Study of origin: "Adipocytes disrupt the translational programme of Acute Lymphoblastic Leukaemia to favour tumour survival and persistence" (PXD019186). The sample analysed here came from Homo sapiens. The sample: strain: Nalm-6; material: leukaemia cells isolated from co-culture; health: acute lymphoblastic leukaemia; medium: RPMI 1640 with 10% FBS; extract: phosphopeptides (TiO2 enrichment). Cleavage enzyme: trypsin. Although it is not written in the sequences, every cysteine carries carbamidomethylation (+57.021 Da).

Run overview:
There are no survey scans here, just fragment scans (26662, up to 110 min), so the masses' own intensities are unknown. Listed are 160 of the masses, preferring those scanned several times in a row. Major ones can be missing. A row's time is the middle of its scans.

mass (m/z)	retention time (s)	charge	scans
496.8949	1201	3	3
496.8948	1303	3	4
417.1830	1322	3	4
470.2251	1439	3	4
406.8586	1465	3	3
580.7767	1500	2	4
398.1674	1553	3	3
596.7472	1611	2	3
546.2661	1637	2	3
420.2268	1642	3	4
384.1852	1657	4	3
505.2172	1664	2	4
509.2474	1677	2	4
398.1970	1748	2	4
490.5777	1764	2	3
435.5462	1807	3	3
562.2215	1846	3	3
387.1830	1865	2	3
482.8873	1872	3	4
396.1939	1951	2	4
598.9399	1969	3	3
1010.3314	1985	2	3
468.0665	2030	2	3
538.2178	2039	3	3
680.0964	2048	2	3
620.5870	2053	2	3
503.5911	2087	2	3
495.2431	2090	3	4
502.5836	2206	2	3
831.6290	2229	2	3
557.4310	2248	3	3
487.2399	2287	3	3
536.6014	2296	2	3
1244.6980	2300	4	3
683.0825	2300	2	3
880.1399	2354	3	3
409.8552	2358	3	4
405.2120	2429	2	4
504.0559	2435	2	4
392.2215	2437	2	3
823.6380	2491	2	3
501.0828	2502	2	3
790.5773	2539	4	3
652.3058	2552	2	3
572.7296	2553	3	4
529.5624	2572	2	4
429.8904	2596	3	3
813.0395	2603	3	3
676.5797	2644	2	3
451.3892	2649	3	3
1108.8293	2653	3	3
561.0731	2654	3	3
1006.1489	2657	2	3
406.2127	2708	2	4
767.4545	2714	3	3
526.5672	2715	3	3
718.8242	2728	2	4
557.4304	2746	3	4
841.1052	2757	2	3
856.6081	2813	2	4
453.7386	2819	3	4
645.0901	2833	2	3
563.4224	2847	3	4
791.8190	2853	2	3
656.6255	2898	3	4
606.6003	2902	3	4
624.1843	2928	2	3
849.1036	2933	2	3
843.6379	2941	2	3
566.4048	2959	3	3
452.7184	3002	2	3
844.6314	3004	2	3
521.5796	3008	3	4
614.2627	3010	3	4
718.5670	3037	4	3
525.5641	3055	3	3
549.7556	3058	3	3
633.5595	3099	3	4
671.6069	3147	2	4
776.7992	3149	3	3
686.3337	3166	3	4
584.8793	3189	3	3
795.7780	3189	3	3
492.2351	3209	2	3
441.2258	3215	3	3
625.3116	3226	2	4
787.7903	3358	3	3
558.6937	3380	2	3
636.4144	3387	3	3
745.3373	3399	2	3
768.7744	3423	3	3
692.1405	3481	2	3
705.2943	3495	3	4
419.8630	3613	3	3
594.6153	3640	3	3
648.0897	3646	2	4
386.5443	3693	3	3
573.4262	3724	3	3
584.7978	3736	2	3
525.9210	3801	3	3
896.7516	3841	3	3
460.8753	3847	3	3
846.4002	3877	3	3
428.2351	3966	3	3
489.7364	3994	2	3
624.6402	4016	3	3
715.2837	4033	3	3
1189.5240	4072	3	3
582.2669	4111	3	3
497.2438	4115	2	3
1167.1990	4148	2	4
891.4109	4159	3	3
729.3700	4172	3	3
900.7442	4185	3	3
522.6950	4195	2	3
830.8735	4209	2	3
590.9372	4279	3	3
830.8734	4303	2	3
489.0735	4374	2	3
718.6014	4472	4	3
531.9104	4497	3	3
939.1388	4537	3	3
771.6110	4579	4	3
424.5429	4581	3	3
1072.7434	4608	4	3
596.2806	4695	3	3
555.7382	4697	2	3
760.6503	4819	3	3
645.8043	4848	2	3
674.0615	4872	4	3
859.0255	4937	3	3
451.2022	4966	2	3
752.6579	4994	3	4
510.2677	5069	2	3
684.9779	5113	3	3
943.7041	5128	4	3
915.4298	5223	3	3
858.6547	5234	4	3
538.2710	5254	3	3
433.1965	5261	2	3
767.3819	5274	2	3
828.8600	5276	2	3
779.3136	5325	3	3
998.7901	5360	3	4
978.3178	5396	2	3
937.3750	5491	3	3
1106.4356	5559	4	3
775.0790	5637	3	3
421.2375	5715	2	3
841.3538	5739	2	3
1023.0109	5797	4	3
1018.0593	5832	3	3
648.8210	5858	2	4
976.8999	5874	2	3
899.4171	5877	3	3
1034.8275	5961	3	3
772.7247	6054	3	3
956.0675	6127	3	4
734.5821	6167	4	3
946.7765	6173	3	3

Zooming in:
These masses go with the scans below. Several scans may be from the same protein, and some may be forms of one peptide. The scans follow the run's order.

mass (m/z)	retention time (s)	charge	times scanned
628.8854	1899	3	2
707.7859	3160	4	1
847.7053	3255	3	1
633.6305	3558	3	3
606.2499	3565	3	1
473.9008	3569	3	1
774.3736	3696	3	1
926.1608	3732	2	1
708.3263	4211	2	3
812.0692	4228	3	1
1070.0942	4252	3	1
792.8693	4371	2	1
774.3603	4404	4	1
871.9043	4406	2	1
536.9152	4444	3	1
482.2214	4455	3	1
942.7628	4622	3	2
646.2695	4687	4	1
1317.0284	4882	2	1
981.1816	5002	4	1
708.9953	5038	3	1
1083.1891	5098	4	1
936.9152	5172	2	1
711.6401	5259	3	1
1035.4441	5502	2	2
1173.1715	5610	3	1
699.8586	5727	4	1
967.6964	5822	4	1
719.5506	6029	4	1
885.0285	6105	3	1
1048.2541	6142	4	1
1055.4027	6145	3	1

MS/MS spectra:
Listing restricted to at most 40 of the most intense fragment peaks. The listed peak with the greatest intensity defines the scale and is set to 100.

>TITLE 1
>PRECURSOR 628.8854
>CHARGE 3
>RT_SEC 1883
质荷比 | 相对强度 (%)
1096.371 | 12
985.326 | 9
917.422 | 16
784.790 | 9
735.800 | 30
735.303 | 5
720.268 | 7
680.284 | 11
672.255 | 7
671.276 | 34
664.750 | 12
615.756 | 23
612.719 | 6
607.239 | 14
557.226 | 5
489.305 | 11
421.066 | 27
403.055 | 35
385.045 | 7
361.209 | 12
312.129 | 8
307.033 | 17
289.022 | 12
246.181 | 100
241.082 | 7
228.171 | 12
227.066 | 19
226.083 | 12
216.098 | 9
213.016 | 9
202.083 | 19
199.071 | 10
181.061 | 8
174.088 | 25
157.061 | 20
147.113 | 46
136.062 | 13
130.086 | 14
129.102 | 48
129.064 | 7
Fragment annotation: 147.113 -> y1 +K; 246.181 -> y2 +V; 361.209 -> y3 +D; 489.305 -> y4 +K; 202.083 -> b2 +NS; 129.102 -> y1-H2O; 130.086 -> y1-NH3; 228.171 -> y2-H2O; 917.422 -> y8-H3PO4; 607.239 -> y10-H3PO4²⁺; 664.750 -> y11-H3PO4²⁺; 312.129 -> b3-H2O; 174.088 -> a2
Candidates:
1. NSQEDS[Phospho]EDS[Phospho]EDKDVK, probability 99%
Protein: Nuclear ubiquitous casein and cyclin-dependent kinase substrate 1 (NUCKS1, Q9H1E3)

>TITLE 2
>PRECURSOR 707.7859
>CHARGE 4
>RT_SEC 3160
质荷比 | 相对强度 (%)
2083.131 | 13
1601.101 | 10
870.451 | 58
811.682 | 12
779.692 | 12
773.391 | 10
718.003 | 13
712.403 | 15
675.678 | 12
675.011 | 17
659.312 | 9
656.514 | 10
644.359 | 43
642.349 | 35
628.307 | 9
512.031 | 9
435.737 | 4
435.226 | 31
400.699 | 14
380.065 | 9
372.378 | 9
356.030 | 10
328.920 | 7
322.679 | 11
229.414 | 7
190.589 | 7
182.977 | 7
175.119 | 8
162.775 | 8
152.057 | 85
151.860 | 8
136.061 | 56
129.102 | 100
Fragment annotation: 175.119 -> y1 +R; 644.359 -> y6; 322.679 -> y6²⁺; 773.391 -> y7 +E; 870.451 -> y8 +P; 435.737 -> y8²⁺
Candidates:
1. KAPSAS[Phospho]DSDS[Phospho]KADS[Phospho]DGAKPEPVAMAR, probability 5%
2. KAPSASDS[Phospho]DS[Phospho]KADS[Phospho]DGAKPEPVAMAR, probability 5%
3. KAPS[Phospho]ASDSDS[Phospho]KADS[Phospho]DGAKPEPVAMAR, probability 5%
4. KAPS[Phospho]ASDS[Phospho]DSKADS[Phospho]DGAKPEPVAMAR, probability 5%
5. anything else, probability 80%
The doubt is over which residue is modified.
Protein: Hepatoma-derived growth factor-related protein 2 (HDGFL2, Q7Z4V5), if the peptide is right

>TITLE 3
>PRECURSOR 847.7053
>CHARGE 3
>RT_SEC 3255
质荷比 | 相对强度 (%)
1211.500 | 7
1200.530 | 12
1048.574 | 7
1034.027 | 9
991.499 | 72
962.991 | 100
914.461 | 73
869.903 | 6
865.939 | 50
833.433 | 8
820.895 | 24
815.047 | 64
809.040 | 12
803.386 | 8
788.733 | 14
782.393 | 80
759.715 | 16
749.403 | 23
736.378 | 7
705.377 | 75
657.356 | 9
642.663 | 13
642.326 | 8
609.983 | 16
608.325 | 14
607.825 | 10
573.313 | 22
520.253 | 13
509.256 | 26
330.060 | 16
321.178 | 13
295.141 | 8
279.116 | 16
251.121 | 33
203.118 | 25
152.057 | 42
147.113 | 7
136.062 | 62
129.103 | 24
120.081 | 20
Fragment annotation: 147.113 -> y1 +K; 321.178 -> y3 +SS; 509.256 -> y5 +ST; 608.325 -> y6 +V; 705.377 -> y7 +P; 833.433 -> y8 +Q; 1048.574 -> y10 +SK; 573.313 -> y11²⁺ +P; 279.116 -> b2 +FM; 129.103 -> y1-H2O; 607.825 -> y12-H3PO4²⁺; 657.356 -> y13-H3PO4²⁺; 749.403 -> y15-H3PO4²⁺; 1211.500 -> b10-H2O; 251.121 -> a2; 815.047 -> precursor-H3PO4³⁺; 120.081 -> Imm-F
Candidates:
1. FMEQSRS[Phospho]PSVS[Phospho]PSKQPVSTSSK, probability 60%
2. FMEQS[Phospho]RSPSVS[Phospho]PSKQPVSTSSK, probability 25%
3. FMEQSRSPS[Phospho]VS[Phospho]PSKQPVSTSSK, probability 5%
The doubt is over which residue is modified.
Protein: Syndetin (VPS50, Q96JG6)

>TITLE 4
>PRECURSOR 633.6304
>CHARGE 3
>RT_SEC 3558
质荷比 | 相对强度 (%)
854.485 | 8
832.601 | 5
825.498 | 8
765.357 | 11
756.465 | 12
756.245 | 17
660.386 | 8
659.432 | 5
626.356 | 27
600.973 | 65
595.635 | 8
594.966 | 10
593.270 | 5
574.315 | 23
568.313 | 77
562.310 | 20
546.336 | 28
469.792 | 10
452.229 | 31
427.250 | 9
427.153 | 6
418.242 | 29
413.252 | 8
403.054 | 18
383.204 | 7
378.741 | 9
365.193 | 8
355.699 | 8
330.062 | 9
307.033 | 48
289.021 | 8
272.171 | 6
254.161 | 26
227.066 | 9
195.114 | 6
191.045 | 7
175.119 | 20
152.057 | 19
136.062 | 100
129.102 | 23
Fragment annotation: 175.119 -> y1 +R; 418.242 -> y4 +GSV; 546.336 -> y5 +K; 659.432 -> y6 +I; 756.465 -> y7 +P; 378.741 -> y7²⁺; 254.161 -> b2 +RP; 383.204 -> b3 +E; 825.498 -> y8-H3PO4; 413.252 -> y8-H3PO4²⁺; 469.792 -> y9-H3PO4²⁺; 626.356 -> y12-H3PO4²⁺; 365.193 -> b3-H2O; 452.229 -> b4-H3PO4; 765.357 -> b7-H3PO4; 600.973 -> precursor-H3PO4³⁺
Candidates:
1. RPES[Phospho]PSEIS[Phospho]PIKGSVR, probability 98%
Protein: Wings apart-like protein homolog (WAPL, Q7Z5K2)

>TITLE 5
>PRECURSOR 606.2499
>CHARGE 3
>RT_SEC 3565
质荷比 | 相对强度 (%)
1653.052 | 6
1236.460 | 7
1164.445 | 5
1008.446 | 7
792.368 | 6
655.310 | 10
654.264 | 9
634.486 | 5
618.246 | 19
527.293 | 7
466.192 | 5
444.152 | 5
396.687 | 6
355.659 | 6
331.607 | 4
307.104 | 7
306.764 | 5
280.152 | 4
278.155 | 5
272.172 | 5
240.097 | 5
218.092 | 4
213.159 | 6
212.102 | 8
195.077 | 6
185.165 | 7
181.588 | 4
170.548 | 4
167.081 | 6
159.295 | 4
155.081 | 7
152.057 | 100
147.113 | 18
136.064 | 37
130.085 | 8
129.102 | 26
Fragment annotation: 147.113 -> y1 +K; 278.155 -> y2 +M; 655.310 -> y5 +FET; 792.368 -> y6 +H; 396.687 -> y6²⁺; 1164.445 -> y8 +Y[Phospho]E; 618.246 -> y9²⁺ +A; 212.102 -> b2 +NP; 129.102 -> y1-H2O; 130.085 -> y1-NH3; 181.588 -> y3-NH3²⁺; 195.077 -> b2-NH3
Candidates:
1. NPGNQAAY[Phospho]EHFETMK, probability 99%
Protein: Vinculin (VCL, P18206)

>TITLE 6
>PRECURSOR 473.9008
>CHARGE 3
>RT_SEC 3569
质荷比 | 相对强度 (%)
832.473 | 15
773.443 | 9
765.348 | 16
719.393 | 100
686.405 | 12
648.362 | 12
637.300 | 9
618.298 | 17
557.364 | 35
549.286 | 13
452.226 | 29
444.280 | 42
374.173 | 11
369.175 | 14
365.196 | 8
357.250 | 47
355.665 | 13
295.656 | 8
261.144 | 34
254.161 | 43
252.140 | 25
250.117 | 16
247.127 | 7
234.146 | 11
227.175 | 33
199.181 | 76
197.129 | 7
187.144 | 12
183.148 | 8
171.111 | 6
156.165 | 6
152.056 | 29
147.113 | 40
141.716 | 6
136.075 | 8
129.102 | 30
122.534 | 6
Fragment annotation: 147.113 -> y1 +K; 357.250 -> y3 +PI; 444.280 -> y4 +S; 557.364 -> y5 +I; 686.405 -> y6 +E; 773.443 -> y7 +S; 254.161 -> b2 +RP; 637.300 -> b11²⁺; 129.102 -> y1-H2O; 365.196 -> b3-H2O; 452.226 -> b4-H3PO4; 549.286 -> b5-H3PO4; 765.348 -> b7-H3PO4
Candidates:
1. RPES[Phospho]PSEISPIK, probability 98%
Protein: Wings apart-like protein homolog (WAPL, Q7Z5K2)

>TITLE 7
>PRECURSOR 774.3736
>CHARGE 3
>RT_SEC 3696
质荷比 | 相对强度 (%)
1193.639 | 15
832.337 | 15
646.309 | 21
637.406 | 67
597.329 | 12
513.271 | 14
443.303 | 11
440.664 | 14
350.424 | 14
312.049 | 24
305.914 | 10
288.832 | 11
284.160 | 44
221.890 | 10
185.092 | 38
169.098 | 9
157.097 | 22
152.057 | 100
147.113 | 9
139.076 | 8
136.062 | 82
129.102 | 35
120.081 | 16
Fragment annotation: 147.113 -> y1 +K; 637.406 -> y6; 646.309 -> y12²⁺; 185.092 -> b2 +SP; 284.160 -> b3 +V; 129.102 -> y1-H2O; 513.271 -> y10-H3PO4²⁺; 1193.639 -> y12-H3PO4; 157.097 -> a2; 169.098 -> int(PA)
Candidates:
1. SPVLSNTTTEPASTMS[Phospho]PPPAKK, probability 60%
2. SPVLSNTTTEPAST[Phospho]MSPPPAKK, probability 15%
3. SPVLSNTTTEPAS[Phospho]TMSPPPAKK, probability 15%
The doubt is over which residue is modified.
Protein: Ubiquitin carboxyl-terminal hydrolase 36 (USP36, Q9P275)

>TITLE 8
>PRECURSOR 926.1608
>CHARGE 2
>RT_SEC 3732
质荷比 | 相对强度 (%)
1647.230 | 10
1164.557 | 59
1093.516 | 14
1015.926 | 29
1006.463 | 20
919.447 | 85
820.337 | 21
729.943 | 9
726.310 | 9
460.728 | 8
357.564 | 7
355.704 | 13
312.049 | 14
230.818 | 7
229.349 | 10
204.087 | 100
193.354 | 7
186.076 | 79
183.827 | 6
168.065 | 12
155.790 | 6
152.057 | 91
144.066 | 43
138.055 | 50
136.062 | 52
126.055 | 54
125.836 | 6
Fragment annotation: no assignments
Candidates: no reliable match

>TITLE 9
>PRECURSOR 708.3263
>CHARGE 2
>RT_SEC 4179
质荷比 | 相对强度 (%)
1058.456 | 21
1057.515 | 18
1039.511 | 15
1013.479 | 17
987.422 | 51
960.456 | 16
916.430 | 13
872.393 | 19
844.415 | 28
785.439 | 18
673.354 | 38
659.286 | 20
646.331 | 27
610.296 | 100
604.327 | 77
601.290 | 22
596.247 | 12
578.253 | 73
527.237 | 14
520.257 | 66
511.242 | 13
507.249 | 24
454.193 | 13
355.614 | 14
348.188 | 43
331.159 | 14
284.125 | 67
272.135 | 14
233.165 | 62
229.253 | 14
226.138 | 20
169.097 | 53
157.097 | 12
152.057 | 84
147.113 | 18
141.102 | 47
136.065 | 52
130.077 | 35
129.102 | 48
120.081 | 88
Fragment annotation: 147.113 -> y1 +K; 604.327 -> y6; 872.393 -> y8 +TS[Phospho]; 987.422 -> y9 +D; 1058.456 -> y10 +A; 578.253 -> y11²⁺ +P; 129.102 -> y1-H2O; 673.354 -> y7-H3PO4; 960.456 -> y10-H3PO4; 1057.515 -> y11-H3PO4; 233.165 -> a2; 284.125 -> int(PAD); 120.081 -> Imm-F
Candidates:
1. LFPADTS[Phospho]PSTATK, probability 90%
Protein: Zinc finger CCHC domain-containing protein 8 (ZCCHC8, Q6NZY4)

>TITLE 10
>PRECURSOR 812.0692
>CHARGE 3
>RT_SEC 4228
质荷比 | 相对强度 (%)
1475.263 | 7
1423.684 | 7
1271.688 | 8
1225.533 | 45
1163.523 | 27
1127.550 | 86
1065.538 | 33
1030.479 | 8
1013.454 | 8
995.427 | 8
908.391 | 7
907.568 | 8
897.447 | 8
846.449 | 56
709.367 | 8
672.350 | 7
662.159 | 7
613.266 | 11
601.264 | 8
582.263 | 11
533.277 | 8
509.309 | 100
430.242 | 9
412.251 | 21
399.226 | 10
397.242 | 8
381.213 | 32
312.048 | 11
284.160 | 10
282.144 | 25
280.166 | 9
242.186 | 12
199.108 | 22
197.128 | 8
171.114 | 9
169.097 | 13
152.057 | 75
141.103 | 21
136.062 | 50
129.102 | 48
Fragment annotation: 412.251 -> y4; 509.309 -> y5 +P; 908.391 -> y8 +TMS[Phospho]; 995.427 -> y9 +S; 1163.523 -> y11 +PA; 582.263 -> y11²⁺; 242.186 -> b2 +LK; 1271.688 -> b12; 129.102 -> y1-H2O; 709.367 -> y7-H3PO4; 897.447 -> y9-H3PO4; 1065.538 -> y11-H3PO4; 533.277 -> y11-H3PO4²⁺; 284.160 -> int(SPV); 397.242 -> int(SPVL)
Candidates:
1. LKSPVLSNTTTEPASTMS[Phospho]PPPAK, probability 85%
2. anything else, probability 15%
Protein: Ubiquitin carboxyl-terminal hydrolase 36 (USP36, Q9P275)

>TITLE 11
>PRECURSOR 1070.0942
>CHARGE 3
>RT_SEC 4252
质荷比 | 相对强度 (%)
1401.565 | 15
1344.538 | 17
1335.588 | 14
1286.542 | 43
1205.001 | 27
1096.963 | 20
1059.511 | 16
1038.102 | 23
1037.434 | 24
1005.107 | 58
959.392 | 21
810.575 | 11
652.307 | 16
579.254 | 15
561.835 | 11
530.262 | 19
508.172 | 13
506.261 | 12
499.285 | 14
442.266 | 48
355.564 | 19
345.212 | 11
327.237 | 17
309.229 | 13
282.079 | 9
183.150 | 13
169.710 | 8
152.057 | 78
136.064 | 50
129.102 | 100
Fragment annotation: 345.212 -> y3 +PTK; 499.285 -> y5 +GP; 579.254 -> y10²⁺; 1401.565 -> y12 +ED; 327.237 -> b3 +KVV; 442.266 -> b4 +D; 129.102 -> y1-H2O; 1059.511 -> y10-H3PO4; 530.262 -> y10-H3PO4²⁺; 309.229 -> b3-H2O; 1286.542 -> b10-H2O; 1037.434 -> precursor-H3PO4³⁺
Candidates:
1. KVVDYS[Phospho]QFQESDDADEDYGRDS[Phospho]GPPTK, probability 25%
2. KVVDYSQFQES[Phospho]DDADEDYGRDS[Phospho]GPPTK, probability 20%
3. KVVDY[Phospho]SQFQESDDADEDYGRDS[Phospho]GPPTK, probability 10%
4. anything else, probability 45%
The doubt is over which residue is modified.
Protein: Nuclear ubiquitous casein and cyclin-dependent kinase substrate 1 (NUCKS1, Q9H1E3), if the peptide is right

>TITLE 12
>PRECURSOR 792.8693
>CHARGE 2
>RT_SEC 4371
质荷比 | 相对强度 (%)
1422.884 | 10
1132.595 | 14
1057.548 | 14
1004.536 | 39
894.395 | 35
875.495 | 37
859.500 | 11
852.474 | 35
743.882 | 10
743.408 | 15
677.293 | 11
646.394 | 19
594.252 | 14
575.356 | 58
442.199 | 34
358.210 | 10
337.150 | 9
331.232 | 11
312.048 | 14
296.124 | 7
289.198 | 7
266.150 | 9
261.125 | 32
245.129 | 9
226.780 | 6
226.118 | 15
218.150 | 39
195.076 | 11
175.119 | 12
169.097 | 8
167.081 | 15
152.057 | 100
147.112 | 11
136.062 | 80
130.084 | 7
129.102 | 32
Fragment annotation: 147.112 -> y1 +K; 218.150 -> y2 +A; 331.232 -> y3 +I; 575.356 -> y5 +PF; 646.394 -> y6 +A; 875.495 -> y8 +TQ; 1004.536 -> y9 +E; 1132.595 -> y10 +Q; 129.102 -> y1-H2O; 130.084 -> y1-NH3; 743.882 -> precursor-H3PO4²⁺; 358.210 -> int(PFI)
Candidates:
1. SS[Phospho]PTQETQAPFIAK, probability 75%
2. S[Phospho]SPTQETQAPFIAK, probability 15%
The doubt is over which residue is modified.
Protein: a variant or close relative of Isoform 2 of Zinc finger protein 185 (ZNF185, O15231-2)

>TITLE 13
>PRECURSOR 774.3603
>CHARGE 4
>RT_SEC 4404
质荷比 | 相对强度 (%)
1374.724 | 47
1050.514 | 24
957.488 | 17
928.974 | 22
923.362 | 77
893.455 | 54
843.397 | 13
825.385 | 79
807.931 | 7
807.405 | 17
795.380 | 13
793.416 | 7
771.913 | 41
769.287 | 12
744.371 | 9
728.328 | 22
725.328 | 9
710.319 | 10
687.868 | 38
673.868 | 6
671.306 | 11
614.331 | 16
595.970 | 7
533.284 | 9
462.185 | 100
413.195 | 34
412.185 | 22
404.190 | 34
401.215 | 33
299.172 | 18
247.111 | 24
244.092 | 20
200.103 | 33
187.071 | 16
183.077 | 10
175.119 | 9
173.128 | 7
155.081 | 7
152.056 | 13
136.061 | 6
Fragment annotation: 175.119 -> y1 +R; 401.215 -> y3 +PE; 769.287 -> y7; 923.362 -> y9 +PG; 462.185 -> y9²⁺; 200.103 -> b2 +AQ; 299.172 -> b3 +V; 614.331 -> b13²⁺; 1374.724 -> b14 +F; 687.868 -> b14²⁺; 771.913 -> b16²⁺ +PA; 893.455 -> b19²⁺ +AGD; 595.970 -> b19³⁺; 928.974 -> b20²⁺ +A; 957.488 -> b21²⁺ +G; 1050.514 -> b23²⁺ +EG; 671.306 -> y7-H3PO4; 728.328 -> y8-H3PO4; 825.385 -> y9-H3PO4; 413.195 -> y9-H3PO4²⁺; 183.077 -> b2-NH3; 155.081 -> int(PG); 187.071 -> int(DA); 244.092 -> int(AGD); 412.185 -> int(PAAGD)
Candidates:
1. AQVLATIHGHAGAFPAAGDAGEGAPGGGSS[Phospho]PER isolated at M+1, probability 70%
2. AQVLATIHGHAGAFPAAGDAGEGAPGGGS[Phospho]SPER isolated at M+1, probability 20%
The doubt is over which residue is modified.
Protein: Proline and serine-rich protein 2 (PROSER2, Q86WR7)

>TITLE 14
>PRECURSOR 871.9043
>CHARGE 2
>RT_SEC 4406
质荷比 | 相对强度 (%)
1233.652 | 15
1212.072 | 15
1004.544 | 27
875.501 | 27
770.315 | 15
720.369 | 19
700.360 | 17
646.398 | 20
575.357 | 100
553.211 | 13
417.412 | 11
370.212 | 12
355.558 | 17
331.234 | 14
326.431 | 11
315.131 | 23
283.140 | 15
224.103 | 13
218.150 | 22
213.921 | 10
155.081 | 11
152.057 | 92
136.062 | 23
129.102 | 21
Fragment annotation: 218.150 -> y2 +AK; 331.234 -> y3 +I; 575.357 -> y5 +PF; 646.398 -> y6 +A; 875.501 -> y8 +TQ; 1004.544 -> y9 +E; 1233.652 -> y11 +TQ; 129.102 -> y1-H2O; 700.360 -> y13-H3PO4²⁺; 315.131 -> b4-H3PO4
Candidates:
1. STGS[Phospho]PTQETQAPFIAK, probability 90%
2. S[Phospho]TGSPTQETQAPFIAK, probability 5%
The doubt is over which residue is modified.
Protein: Isoform 2 of Zinc finger protein 185 (ZNF185, O15231-2)

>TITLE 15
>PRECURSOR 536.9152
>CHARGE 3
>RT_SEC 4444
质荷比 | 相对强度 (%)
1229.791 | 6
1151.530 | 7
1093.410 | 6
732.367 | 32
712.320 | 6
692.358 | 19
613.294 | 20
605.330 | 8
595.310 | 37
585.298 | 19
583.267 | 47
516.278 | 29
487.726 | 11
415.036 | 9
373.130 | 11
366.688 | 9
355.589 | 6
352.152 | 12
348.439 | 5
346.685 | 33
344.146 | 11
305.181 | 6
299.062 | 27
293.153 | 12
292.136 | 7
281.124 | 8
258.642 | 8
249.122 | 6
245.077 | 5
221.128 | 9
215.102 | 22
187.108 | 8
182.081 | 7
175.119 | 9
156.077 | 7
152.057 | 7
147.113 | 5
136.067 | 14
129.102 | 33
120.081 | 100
Fragment annotation: 147.113 -> y1 +K; 305.181 -> y3 +TG; 516.278 -> y5 +PN; 258.642 -> y5²⁺; 605.330 -> b5; 692.358 -> b6 +S; 346.685 -> b6²⁺; 129.102 -> y1-H2O; 187.108 -> y2-NH3; 585.298 -> y6-H3PO4; 293.153 -> y6-H3PO4²⁺; 732.367 -> y7-H3PO4; 366.688 -> y7-H3PO4²⁺; 221.128 -> int(TF-CO); 249.122 -> int(TF); 120.081 -> Imm-F
Candidates:
1. KLTFDSSFS[Phospho]PNTGK, probability 75%
2. anything else, probability 25%
Protein: Non-selective voltage-gated ion channel VDAC1 (VDAC1, P21796), if the peptide is right

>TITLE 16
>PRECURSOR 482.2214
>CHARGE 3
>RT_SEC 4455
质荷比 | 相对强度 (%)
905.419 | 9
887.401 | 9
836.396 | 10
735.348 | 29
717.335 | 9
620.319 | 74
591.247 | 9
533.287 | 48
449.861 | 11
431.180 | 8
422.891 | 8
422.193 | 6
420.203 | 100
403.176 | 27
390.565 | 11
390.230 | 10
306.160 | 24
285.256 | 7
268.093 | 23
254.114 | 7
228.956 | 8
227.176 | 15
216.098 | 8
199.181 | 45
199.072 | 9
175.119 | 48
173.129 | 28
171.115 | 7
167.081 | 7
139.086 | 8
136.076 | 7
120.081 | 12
Fragment annotation: 175.119 -> y1 +R; 306.160 -> y2 +M; 420.203 -> y3 +N; 533.287 -> y4 +L; 620.319 -> y5 +S; 735.348 -> y6 +D; 836.396 -> y7 +T; 227.176 -> b2 +IL; 403.176 -> y3-NH3; 717.335 -> y6-H2O; 905.419 -> y8-H3PO4; 199.181 -> a2; 216.098 -> int(SQ)
Candidates:
1. ILSQS[Phospho]TDSLNMR, probability 55%
2. ILS[Phospho]QSTDSLNMR, probability 40%
The doubt is over which residue is modified.
Protein: Rho guanine nucleotide exchange factor 2 (ARHGEF2, Q92974)

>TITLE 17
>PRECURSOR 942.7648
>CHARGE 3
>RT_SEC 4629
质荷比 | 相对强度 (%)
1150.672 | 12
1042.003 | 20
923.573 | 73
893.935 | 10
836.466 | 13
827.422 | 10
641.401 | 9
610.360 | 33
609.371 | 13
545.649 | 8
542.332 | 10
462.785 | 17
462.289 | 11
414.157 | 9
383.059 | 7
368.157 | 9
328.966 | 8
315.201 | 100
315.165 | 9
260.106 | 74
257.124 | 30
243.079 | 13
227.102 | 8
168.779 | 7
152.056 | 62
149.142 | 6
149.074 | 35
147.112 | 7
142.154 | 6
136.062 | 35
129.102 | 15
Fragment annotation: 147.112 -> y1 +K; 315.201 -> y3 +PA; 542.332 -> y5 +NI; 641.401 -> y6 +V; 923.573 -> y9 +PGK; 462.289 -> y9²⁺; 260.106 -> b2 +MQ; 129.102 -> y1-H2O; 243.079 -> b2-NH3; 227.102 -> int(EP); 257.124 -> int(QAG); 315.165 -> int(SVQ); 609.371 -> int(PGKVNI)
Candidates:
1. MQAGQISVQSSEPS[Phospho]S[Phospho]PEPGKVNIPAK, probability 15%
2. MQAGQISVQSS[Phospho]EPSS[Phospho]PEPGKVNIPAK, probability 15%
3. MQAGQIS[Phospho]VQSSEPSS[Phospho]PEPGKVNIPAK, probability 5%
4. MQAGQISVQS[Phospho]SEPSS[Phospho]PEPGKVNIPAK, probability 5%
5. anything else, probability 60%
The doubt is over which residue is modified.
Protein: Zinc finger E-box-binding homeobox 1 (ZEB1, P37275), if the peptide is right

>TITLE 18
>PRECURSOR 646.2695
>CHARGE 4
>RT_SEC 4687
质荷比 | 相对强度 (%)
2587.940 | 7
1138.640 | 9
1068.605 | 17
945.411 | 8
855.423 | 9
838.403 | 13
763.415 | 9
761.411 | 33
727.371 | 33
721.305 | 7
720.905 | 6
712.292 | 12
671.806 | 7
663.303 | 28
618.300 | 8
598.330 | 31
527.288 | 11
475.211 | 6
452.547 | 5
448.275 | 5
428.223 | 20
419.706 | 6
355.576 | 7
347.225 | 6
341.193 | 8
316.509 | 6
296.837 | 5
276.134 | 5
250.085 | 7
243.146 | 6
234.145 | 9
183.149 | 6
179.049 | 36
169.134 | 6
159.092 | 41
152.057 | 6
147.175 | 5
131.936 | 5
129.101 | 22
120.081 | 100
Fragment annotation: 341.193 -> y3 +HGK; 428.223 -> y4 +S; 527.288 -> y5 +V; 598.330 -> y6 +A; 727.371 -> y7 +E; 855.423 -> y8 +Q; 129.101 -> y1-H2O; 838.403 -> y8-NH3; 419.706 -> y8-NH3²⁺; 276.134 -> int(FQ); 120.081 -> Imm-F
Candidates:
1. VNS[Phospho]NGKES[Phospho]PGSSEFFQEAVSHGK, probability 30%
2. VNSNGKES[Phospho]PGSS[Phospho]EFFQEAVSHGK, probability 25%
3. VNSNGKES[Phospho]PGS[Phospho]SEFFQEAVSHGK, probability 20%
4. VNS[Phospho]NGKESPGSS[Phospho]EFFQEAVSHGK, probability 5%
5. anything else, probability 20%
The doubt is over which residue is modified.
Protein: Mesoderm induction early response protein 1 (MIER1, Q8N108), if the peptide is right

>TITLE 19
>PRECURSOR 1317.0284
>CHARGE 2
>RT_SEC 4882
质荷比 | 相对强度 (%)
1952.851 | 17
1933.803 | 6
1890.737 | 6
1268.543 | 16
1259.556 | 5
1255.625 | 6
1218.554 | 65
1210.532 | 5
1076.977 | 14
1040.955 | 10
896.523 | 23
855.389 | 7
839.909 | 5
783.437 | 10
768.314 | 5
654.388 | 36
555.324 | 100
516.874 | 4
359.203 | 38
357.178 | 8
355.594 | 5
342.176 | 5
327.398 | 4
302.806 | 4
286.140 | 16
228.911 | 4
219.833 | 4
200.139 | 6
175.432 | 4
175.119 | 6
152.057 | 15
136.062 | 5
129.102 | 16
Fragment annotation: 175.119 -> y1 +R; 359.203 -> y3 +PS; 555.324 -> y5 +PV; 654.388 -> y6 +V; 783.437 -> y7 +E; 896.523 -> y8 +L; 1255.625 -> y11 +DED; 286.140 -> b3 +VAD; 357.178 -> b4 +A; 342.176 -> y3-NH3; 855.389 -> b9-H3PO4; 200.139 -> int(AK)
Candidates:
1. VADAKGDS[Phospho]ES[Phospho]EEDEDLEVPVPSR, probability 90%
Protein: cAMP-dependent protein kinase type II-alpha regulatory subunit (PRKAR2A, P13861)

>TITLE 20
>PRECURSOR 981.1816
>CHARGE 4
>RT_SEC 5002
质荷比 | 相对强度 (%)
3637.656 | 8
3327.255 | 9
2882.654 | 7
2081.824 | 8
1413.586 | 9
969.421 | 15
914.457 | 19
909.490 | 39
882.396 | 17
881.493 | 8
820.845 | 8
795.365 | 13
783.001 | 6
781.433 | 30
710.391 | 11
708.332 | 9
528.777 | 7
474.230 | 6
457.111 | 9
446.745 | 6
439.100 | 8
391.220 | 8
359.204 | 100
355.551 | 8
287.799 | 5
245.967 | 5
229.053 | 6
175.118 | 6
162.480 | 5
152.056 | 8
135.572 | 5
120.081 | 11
Fragment annotation: 175.118 -> y1 +R; 359.204 -> y3 +PS; 474.230 -> y4 +D; 708.332 -> y6 +SF; 795.365 -> y7 +S; 882.396 -> y8 +S; 969.421 -> y9 +S; 1413.586 -> y14; 710.391 -> b8; 781.433 -> b9 +A; 391.220 -> b9²⁺; 909.490 -> b10 +Q; 528.777 -> b11²⁺ +F; 914.457 -> b19²⁺; 881.493 -> a10; 120.081 -> Imm-F
Candidates:
1. GRPASLAGAQFGGSGLEDRPSS[Phospho]GSWGSGDQSSSSFDPSR, probability 30%
2. GRPASLAGAQFGGSGLEDRPS[Phospho]SGSWGSGDQSSSSFDPSR, probability 25%
3. GRPASLAGAQFGGSGLEDRPSSGS[Phospho]WGSGDQSSSSFDPSR, probability 25%
4. anything else, probability 20%
The doubt is over which residue is modified.
Protein: Transcription factor E2-alpha (TCF3, P15923)

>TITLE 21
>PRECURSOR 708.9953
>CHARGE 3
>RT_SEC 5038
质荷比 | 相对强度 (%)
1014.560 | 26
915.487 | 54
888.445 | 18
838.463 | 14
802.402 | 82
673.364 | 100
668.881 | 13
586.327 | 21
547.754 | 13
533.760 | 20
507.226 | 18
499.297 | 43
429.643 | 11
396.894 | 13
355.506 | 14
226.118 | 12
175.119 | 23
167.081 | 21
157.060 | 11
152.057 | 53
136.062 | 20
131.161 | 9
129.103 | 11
Fragment annotation: 175.119 -> y1 +R; 499.297 -> y5; 586.327 -> y6 +S; 673.364 -> y7 +S; 802.402 -> y8 +E; 915.487 -> y9 +L; 1014.560 -> y10 +V; 838.463 -> y16-H3PO4²⁺; 157.060 -> b2-H3PO4; 507.226 -> b9-H3PO4²⁺; 226.118 -> int(GPA)
Candidates:
1. SS[Phospho]PPLRT[Phospho]PDVLESSGPAVR, probability 75%
2. S[Phospho]SPPLRT[Phospho]PDVLESSGPAVR, probability 20%
The doubt is over which residue is modified.
Protein: Ribosomal protein S6 kinase alpha-4 (RPS6KA4, O75676)

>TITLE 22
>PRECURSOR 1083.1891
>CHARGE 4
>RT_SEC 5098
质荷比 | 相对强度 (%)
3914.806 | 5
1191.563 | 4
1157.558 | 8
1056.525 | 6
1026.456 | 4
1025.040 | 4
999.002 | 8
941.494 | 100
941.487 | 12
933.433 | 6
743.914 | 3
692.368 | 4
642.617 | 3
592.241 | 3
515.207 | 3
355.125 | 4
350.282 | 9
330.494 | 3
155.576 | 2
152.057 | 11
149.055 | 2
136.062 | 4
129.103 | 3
Fragment annotation: 692.368 -> y12²⁺; 941.494 -> y17²⁺; 999.002 -> y18²⁺ +D; 1056.525 -> y19²⁺ +D; 1191.563 -> y22-H3PO4²⁺; 355.125 -> b3-H2O
Candidates:
1. EENIKDS[Phospho]S[Phospho]GQEDETQSS[Phospho]NDDPSQSVASQDAQEIIRPR, probability 15%
2. EENIKDS[Phospho]S[Phospho]GQEDETQS[Phospho]SNDDPSQSVASQDAQEIIRPR, probability 15%
3. EENIKDS[Phospho]SGQEDET[Phospho]QSS[Phospho]NDDPSQSVASQDAQEIIRPR, probability 5%
4. EENIKDS[Phospho]SGQEDET[Phospho]QS[Phospho]SNDDPSQSVASQDAQEIIRPR, probability 5%
5. anything else, probability 60%
The doubt is over which residue is modified.
Protein: Mesoderm induction early response protein 1 (MIER1, Q8N108), if the peptide is right

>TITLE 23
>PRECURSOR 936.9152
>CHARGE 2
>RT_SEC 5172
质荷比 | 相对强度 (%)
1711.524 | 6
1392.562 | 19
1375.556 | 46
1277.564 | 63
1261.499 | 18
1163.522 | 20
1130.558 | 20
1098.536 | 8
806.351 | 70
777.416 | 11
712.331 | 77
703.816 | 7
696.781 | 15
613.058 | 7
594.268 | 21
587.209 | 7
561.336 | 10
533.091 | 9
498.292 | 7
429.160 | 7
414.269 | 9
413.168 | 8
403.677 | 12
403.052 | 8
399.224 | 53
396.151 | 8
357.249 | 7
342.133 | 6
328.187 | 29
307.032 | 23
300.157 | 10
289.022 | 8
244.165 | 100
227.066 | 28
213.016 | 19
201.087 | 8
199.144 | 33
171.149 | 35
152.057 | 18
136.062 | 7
Fragment annotation: 244.165 -> y2 +PK; 357.249 -> y3 +I; 414.269 -> y4 +G; 561.336 -> y5 +F; 777.416 -> y7 +SE; 1261.499 -> y11; 199.144 -> b2 +VV; 328.187 -> b3 +E; 399.224 -> b4 +A; 498.292 -> b5 +V; 1163.522 -> y11-H3PO4; 1277.564 -> y12-H3PO4; 171.149 -> a2; 201.087 -> int(EA); 300.157 -> int(VEA)
Candidates:
1. VVEAVNSDS[Phospho]DSEFGIPK, probability 70%
2. VVEAVNS[Phospho]DSDSEFGIPK, probability 25%
The doubt is over which residue is modified.
Protein: DNA topoisomerase 2-beta (TOP2B, Q02880)

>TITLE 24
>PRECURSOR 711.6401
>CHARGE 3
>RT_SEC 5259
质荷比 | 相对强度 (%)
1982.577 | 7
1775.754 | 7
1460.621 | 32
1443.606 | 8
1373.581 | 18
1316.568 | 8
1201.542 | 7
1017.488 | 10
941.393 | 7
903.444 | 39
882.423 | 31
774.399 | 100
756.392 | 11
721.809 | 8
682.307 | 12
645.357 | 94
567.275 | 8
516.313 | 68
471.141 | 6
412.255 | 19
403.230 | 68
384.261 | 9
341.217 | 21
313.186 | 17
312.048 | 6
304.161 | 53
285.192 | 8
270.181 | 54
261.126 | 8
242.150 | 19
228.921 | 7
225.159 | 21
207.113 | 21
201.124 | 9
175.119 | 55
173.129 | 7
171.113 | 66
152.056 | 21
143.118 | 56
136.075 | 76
Fragment annotation: 175.119 -> y1 +R; 304.161 -> y2 +E; 403.230 -> y3 +V; 516.313 -> y4 +L; 645.357 -> y5 +E; 774.399 -> y6 +E; 903.444 -> y7 +E; 1017.488 -> y8 +N; 171.113 -> b2 +GL; 270.181 -> b3 +V; 341.217 -> b4 +A; 412.255 -> b5 +A; 756.392 -> y6-H2O; 1201.542 -> y10-H3PO4; 1316.568 -> y11-H3PO4; 1373.581 -> y12-H3PO4; 1460.621 -> y13-H3PO4; 143.118 -> a2; 384.261 -> a5; 242.150 -> int(VAA); 136.075 -> Imm-Y
Candidates:
1. GLVAAYSGDS[Phospho]DNEEELVER, probability 95%
Protein: RNA-binding protein 5 (RBM5, P52756)

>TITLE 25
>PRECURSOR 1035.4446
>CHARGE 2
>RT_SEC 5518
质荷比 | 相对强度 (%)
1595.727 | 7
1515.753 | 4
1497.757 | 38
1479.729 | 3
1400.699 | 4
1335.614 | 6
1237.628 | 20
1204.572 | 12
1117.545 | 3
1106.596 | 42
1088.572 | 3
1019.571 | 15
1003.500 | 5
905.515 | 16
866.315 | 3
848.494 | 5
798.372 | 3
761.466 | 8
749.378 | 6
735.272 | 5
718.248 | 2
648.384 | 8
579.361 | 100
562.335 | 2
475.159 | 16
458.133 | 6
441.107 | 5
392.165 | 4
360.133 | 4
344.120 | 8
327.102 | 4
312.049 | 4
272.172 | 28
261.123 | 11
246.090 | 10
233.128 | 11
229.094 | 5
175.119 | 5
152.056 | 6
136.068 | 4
Fragment annotation: 175.119 -> y1 +R; 1204.572 -> y9; 866.315 -> b6; 1335.614 -> b10; 718.248 -> y5-NH3; 1237.628 -> b10-H3PO4
Candidates:
1. KFES[Phospho]MYVEKLY[Phospho]GPYR, probability 20%
2. KFES[Phospho]MYVEKLYGPY[Phospho]R, probability 20%
3. KFESMY[Phospho]VEKLY[Phospho]GPYR, probability 15%
4. anything else, probability 45%
The doubt is over which residue is modified.
Protein: Phosphatidylcholine translocator ABCB4 (ABCB4, P21439), if the peptide is right

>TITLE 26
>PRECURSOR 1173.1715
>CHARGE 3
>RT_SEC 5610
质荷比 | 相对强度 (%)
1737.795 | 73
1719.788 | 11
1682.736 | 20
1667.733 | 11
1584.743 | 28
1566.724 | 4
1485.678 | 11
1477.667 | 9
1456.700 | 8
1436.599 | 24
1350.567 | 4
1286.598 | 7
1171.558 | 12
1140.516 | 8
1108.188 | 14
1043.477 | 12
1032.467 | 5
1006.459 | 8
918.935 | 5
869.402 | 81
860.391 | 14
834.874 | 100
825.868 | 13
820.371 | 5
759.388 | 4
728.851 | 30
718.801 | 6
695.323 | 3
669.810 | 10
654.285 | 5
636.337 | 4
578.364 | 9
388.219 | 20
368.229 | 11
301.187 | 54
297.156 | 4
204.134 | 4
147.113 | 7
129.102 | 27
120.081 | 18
Fragment annotation: 147.113 -> y1 +K; 204.134 -> y2 +G; 301.187 -> y3 +P; 388.219 -> y4 +S; 636.337 -> y6 +TF; 1043.477 -> y9 +DEY; 1171.558 -> y10 +K; 1286.598 -> y11 +D; 1456.700 -> y13 +GL; 728.851 -> y13²⁺; 1006.459 -> b9; 654.285 -> b12²⁺ +GED; 1436.599 -> b13 +E; 718.801 -> b13²⁺; 1682.736 -> b15 +FV; 129.102 -> y1-H2O; 1737.795 -> y16-H3PO4; 869.402 -> y16-H3PO4²⁺; 918.935 -> y17-H3PO4²⁺; 1032.467 -> y18-H2O²⁺; 1477.667 -> y27-H3PO4²⁺; 368.229 -> b4-H3PO4; 578.364 -> b6-H3PO4; 759.388 -> b7-H2O; 669.810 -> b13-H3PO4²⁺; 1485.678 -> b14-H3PO4; 1584.743 -> b15-H3PO4; 1140.516 -> precursor-H3PO4³⁺; 120.081 -> Imm-F
Candidates:
1. VKAS[Phospho]PITNDGEDEFVPS[Phospho]DGLDKDEYTFSPGK, probability 98%
Protein: DNA topoisomerase 2-beta (TOP2B, Q02880)

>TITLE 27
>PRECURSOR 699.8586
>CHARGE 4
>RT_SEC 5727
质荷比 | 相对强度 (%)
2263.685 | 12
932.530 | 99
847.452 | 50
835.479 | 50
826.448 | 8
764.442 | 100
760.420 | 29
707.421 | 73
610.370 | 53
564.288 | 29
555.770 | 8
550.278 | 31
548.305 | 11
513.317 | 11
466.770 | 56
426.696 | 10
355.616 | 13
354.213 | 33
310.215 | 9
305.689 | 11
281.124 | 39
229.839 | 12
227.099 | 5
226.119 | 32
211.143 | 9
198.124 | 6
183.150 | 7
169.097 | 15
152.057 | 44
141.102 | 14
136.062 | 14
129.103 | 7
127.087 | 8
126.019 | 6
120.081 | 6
Fragment annotation: 513.317 -> y4; 610.370 -> y5 +P; 305.689 -> y5²⁺; 707.421 -> y6 +P; 354.213 -> y6²⁺; 764.442 -> y7 +G; 835.479 -> y8 +A; 932.530 -> y9 +P; 466.770 -> y9²⁺; 198.124 -> b2-H3PO4; 548.305 -> b10-H3PO4²⁺; 141.102 -> int(PA-CO); 169.097 -> int(PA); 183.150 -> int(PI-CO); 211.143 -> int(PI); 226.119 -> int(PQ); 310.215 -> int(VPI)
Candidates:
1. S[Phospho]KS[Phospho]PPKVPIVIQDDSLPAGPPPQIR, probability 90%
Protein: SUZ RNA-binding domain-containing (SZRD1, Q7Z422)

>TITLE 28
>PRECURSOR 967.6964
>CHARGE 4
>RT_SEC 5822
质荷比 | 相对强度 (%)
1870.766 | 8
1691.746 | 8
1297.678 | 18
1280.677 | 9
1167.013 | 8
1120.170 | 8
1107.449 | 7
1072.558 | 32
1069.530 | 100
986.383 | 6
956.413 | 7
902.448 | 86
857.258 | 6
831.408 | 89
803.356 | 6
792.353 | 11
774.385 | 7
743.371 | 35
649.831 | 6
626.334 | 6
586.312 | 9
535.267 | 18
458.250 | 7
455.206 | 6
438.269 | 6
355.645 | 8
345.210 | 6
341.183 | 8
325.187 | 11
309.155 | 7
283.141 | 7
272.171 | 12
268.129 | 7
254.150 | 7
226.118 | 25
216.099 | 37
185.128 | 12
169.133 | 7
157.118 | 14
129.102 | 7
Fragment annotation: 272.171 -> y2 +PR; 458.250 -> y3 +W; 586.312 -> y4 +Q; 774.385 -> y6 +TS; 831.408 -> y7 +G; 902.448 -> y8 +A; 1072.558 -> y10 +GL; 1297.678 -> y12 +PQ; 185.128 -> b2 +AL; 1691.746 -> b16; 325.187 -> b4-H2O; 438.269 -> b5-H2O; 1107.449 -> b21-NH3²⁺; 216.099 -> int(SQ); 226.118 -> int(PQ); 254.150 -> int(PVG); 283.141 -> int(PQG); 341.183 -> int(PVGS)
Candidates:
1. ALASIYSPDHSSNNFSSS[Phospho]PSTPVGSPQGLAGTSQWPR, probability 20%
2. ALASIYS[Phospho]PDHSSNNFSSSPSTPVGSPQGLAGTSQWPR, probability 20%
3. ALASIYSPDHSSNNFSSSPSTPVGS[Phospho]PQGLAGTSQWPR, probability 10%
4. ALASIYSPDHSSNNFSSSPST[Phospho]PVGSPQGLAGTSQWPR, probability 10%
5. anything else, probability 40%
The doubt is over which residue is modified.
Protein: Transcription factor E2-alpha (TCF3, P15923), if the peptide is right

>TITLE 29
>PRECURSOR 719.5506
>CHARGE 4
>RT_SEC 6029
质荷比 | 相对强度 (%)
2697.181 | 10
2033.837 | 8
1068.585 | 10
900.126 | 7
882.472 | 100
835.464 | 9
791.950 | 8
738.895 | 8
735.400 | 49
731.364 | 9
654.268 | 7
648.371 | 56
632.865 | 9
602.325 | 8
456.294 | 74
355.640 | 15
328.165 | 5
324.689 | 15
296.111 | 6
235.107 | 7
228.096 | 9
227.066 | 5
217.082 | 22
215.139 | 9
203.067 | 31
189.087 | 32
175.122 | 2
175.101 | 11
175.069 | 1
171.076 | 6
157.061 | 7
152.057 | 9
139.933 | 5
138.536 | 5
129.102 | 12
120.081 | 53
Fragment annotation: 648.371 -> y6; 324.689 -> y6²⁺; 735.400 -> y7 +S; 882.472 -> y8 +F; 217.082 -> b2 +SE; 129.102 -> y1-H2O; 189.087 -> a2; 175.069 -> int(DS-CO); 203.067 -> int(DS); 235.107 -> int(FS); 120.081 -> Imm-F
Candidates:
1. SEDDS[Phospho]AKFDSNEEDSASVFSPSFGLK, probability 20%
2. SEDDSAKFDS[Phospho]NEEDSASVFSPSFGLK, probability 20%
3. SEDDSAKFDSNEEDS[Phospho]ASVFSPSFGLK, probability 15%
4. anything else, probability 45%
The doubt is over which residue is modified.
Protein: DNA topoisomerase 2-beta (TOP2B, Q02880), if the peptide is right

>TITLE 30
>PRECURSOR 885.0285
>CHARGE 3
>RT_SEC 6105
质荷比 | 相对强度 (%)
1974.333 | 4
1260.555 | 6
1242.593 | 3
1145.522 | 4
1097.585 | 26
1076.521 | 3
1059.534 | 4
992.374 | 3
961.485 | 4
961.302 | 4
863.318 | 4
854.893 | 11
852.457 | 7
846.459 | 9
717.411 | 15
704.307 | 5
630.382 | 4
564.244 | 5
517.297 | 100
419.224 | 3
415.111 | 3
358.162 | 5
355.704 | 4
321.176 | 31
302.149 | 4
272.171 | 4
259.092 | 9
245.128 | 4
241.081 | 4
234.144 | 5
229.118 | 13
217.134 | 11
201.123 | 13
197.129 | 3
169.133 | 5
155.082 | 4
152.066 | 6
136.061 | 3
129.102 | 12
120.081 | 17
Fragment annotation: 234.144 -> y2 +SK; 321.176 -> y3 +S; 517.297 -> y5 +PV; 630.382 -> y6 +L; 717.411 -> y7 +S; 846.459 -> y8 +E; 961.485 -> y9 +D; 1076.521 -> y10 +D; 229.118 -> b2 +VE; 358.162 -> b3 +E; 129.102 -> y1-H2O; 1145.522 -> y11-H3PO4; 1260.555 -> y12-H3PO4; 704.307 -> y13-H3PO4²⁺; 854.893 -> y16-H3PO4²⁺; 201.123 -> a2; 169.133 -> int(PV-CO); 197.129 -> int(PV); 217.134 -> int(PF-CO); 241.081 -> int(EE-H2O); 245.128 -> int(PF); 259.092 -> int(EE); 302.149 -> int(PFG); 564.244 -> int(PFGFD); 120.081 -> Imm-F
Candidates:
1. VEEESTGDPFGFDS[Phospho]DDESLPVSSK, probability 98%
Protein: Wings apart-like protein homolog (WAPL, Q7Z5K2)

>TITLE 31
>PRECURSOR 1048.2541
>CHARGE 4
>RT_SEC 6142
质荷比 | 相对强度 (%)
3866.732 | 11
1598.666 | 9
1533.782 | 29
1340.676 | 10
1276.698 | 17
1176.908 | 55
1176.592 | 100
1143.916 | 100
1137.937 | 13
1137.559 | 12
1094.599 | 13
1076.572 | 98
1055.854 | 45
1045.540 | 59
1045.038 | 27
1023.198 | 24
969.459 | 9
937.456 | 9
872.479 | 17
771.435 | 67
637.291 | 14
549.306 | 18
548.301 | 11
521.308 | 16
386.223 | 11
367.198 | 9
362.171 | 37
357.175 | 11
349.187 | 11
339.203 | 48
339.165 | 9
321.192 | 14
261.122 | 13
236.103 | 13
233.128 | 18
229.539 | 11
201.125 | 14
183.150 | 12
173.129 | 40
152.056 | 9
Fragment annotation: 771.435 -> y7; 386.223 -> y7²⁺; 872.479 -> y8 +T; 1076.572 -> y10 +GF; 1276.698 -> y12 +TV; 1045.038 -> y20²⁺; 201.125 -> b2 +TV; 1533.782 -> y30-H3PO4²⁺; 357.175 -> b4-H3PO4; 173.129 -> a2; 362.171 -> int(PYT); 1045.540 -> y20²⁺+i
Candidates:
1. TVSS[Phospho]PIPYTPS[Phospho]PSSSRPISPGLSYASHTVGFTPPTSLTR, probability 20%
2. TVSS[Phospho]PIPYTPSPSSSRPIS[Phospho]PGLSYASHTVGFTPPTSLTR, probability 15%
3. anything else, probability 65%
The doubt is over which residue is modified.
Protein: Coiled-coil domain-containing protein 6 (CCDC6, Q16204), if the peptide is right

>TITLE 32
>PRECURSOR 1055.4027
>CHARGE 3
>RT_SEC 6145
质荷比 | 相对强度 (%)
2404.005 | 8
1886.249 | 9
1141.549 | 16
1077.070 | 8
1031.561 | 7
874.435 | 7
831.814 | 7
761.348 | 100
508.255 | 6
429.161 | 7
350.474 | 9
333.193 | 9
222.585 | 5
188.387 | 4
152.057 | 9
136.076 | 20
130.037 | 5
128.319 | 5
Fragment annotation: 333.193 -> y2 +WK; 761.348 -> y6; 874.435 -> y7 +I; 429.161 -> int(PSED); 136.076 -> Imm-Y
Candidates:
1. YFDTNSEVEEES[Phospho]EEDEDYIPSEDWK, probability 15%
2. YFDTNS[Phospho]EVEEESEEDEDYIPSEDWK, probability 15%
3. YFDTNSEVEEESEEDEDY[Phospho]IPSEDWK, probability 10%
4. YFDT[Phospho]NSEVEEESEEDEDYIPSEDWK, probability 10%
5. anything else, probability 50%
The doubt is over which residue is modified.
Protein: Mesoderm induction early response protein 1 (MIER1, Q8N108), if the peptide is right

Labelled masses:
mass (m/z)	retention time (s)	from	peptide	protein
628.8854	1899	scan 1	NSQEDS[Phospho]EDS[Phospho]EDKDVK	NUCKS1
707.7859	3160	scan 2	KAPSAS[Phospho]DSDS[Phospho]KADS[Phospho]DGAKPEPVAMAR (only a guess)	HDGFL2, if the peptide is right
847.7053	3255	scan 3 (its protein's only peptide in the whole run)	FMEQSRS[Phospho]PSVS[Phospho]PSKQPVSTSSK (site uncertain)	VPS50 (rests on one peptide)
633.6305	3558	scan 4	RPES[Phospho]PSEIS[Phospho]PIKGSVR	WAPL
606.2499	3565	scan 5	NPGNQAAY[Phospho]EHFETMK	VCL
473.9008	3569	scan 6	RPES[Phospho]PSEISPIK	WAPL
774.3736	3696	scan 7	SPVLSNTTTEPASTMS[Phospho]PPPAKK (site uncertain)	USP36
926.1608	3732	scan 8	unknown	-
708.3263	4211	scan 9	LFPADTS[Phospho]PSTATK	ZCCHC8
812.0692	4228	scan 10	LKSPVLSNTTTEPASTMS[Phospho]PPPAK	USP36
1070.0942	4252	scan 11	KVVDYS[Phospho]QFQESDDADEDYGRDS[Phospho]GPPTK (only a guess)	NUCKS1, if the peptide is right
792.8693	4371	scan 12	SS[Phospho]PTQETQAPFIAK (site uncertain)	a variant or close relative of ZNF185
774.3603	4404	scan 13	AQVLATIHGHAGAFPAAGDAGEGAPGGGSS[Phospho]PER isolated at M+1 (site uncertain)	PROSER2
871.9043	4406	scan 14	STGS[Phospho]PTQETQAPFIAK (site uncertain)	ZNF185
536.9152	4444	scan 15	KLTFDSSFS[Phospho]PNTGK (uncertain)	VDAC1, if the peptide is right
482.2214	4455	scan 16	ILSQS[Phospho]TDSLNMR (site uncertain)	ARHGEF2
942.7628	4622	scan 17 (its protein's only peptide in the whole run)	MQAGQISVQSSEPS[Phospho]S[Phospho]PEPGKVNIPAK (only a guess)	ZEB1, if the peptide is right (rests on one peptide)
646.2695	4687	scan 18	VNS[Phospho]NGKES[Phospho]PGSSEFFQEAVSHGK (only a guess)	MIER1, if the peptide is right
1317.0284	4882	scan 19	VADAKGDS[Phospho]ES[Phospho]EEDEDLEVPVPSR	PRKAR2A
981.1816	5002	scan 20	GRPASLAGAQFGGSGLEDRPSS[Phospho]GSWGSGDQSSSSFDPSR (site uncertain)	TCF3
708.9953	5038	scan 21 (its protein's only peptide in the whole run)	SS[Phospho]PPLRT[Phospho]PDVLESSGPAVR (site uncertain)	RPS6KA4 (rests on one peptide)
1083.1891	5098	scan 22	EENIKDS[Phospho]S[Phospho]GQEDETQSS[Phospho]NDDPSQSVASQDAQEIIRPR (only a guess)	MIER1, if the peptide is right
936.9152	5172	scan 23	VVEAVNSDS[Phospho]DSEFGIPK (site uncertain)	TOP2B
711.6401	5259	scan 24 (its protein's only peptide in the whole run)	GLVAAYSGDS[Phospho]DNEEELVER	RBM5 (rests on one peptide)
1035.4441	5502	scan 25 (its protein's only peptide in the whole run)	KFES[Phospho]MYVEKLY[Phospho]GPYR (only a guess)	ABCB4, if the peptide is right (rests on one peptide)
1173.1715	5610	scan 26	VKAS[Phospho]PITNDGEDEFVPS[Phospho]DGLDKDEYTFSPGK	TOP2B
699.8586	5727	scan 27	S[Phospho]KS[Phospho]PPKVPIVIQDDSLPAGPPPQIR	SZRD1
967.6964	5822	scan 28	ALASIYSPDHSSNNFSSS[Phospho]PSTPVGSPQGLAGTSQWPR (only a guess)	TCF3, if the peptide is right
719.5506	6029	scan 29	SEDDS[Phospho]AKFDSNEEDSASVFSPSFGLK (only a guess)	TOP2B, if the peptide is right
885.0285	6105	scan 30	VEEESTGDPFGFDS[Phospho]DDESLPVSSK	WAPL
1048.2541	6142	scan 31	TVSS[Phospho]PIPYTPS[Phospho]PSSSRPISPGLSYASHTVGFTPPTSLTR (only a guess)	CCDC6, if the peptide is right
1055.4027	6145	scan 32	YFDTNSEVEEES[Phospho]EEDEDYIPSEDWK (only a guess)	MIER1, if the peptide is right

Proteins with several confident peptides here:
- Scans 4, 6 and 30: 3 peptides of Wings apart-like protein homolog (WAPL, Q7Z5K2). These scans cover residues 64-87 and 218-233 of its 1190 residues.
- Scans 7 and 10: 2 peptides of Ubiquitin carboxyl-terminal hydrolase 36 (USP36, Q9P275). These scans cover residues 665-688 of its 1123 residues.
- Scans 12 and 14: 2 peptides of Isoform 2 of Zinc finger protein 185 (ZNF185, O15231-2) or of its close relatives.
- Scans 23 and 26: 2 peptides of DNA topoisomerase 2-beta (TOP2B, Q02880). These scans cover residues 1397-1427 and 1516-1532 of its 1626 residues. Scan 29 may belong here too.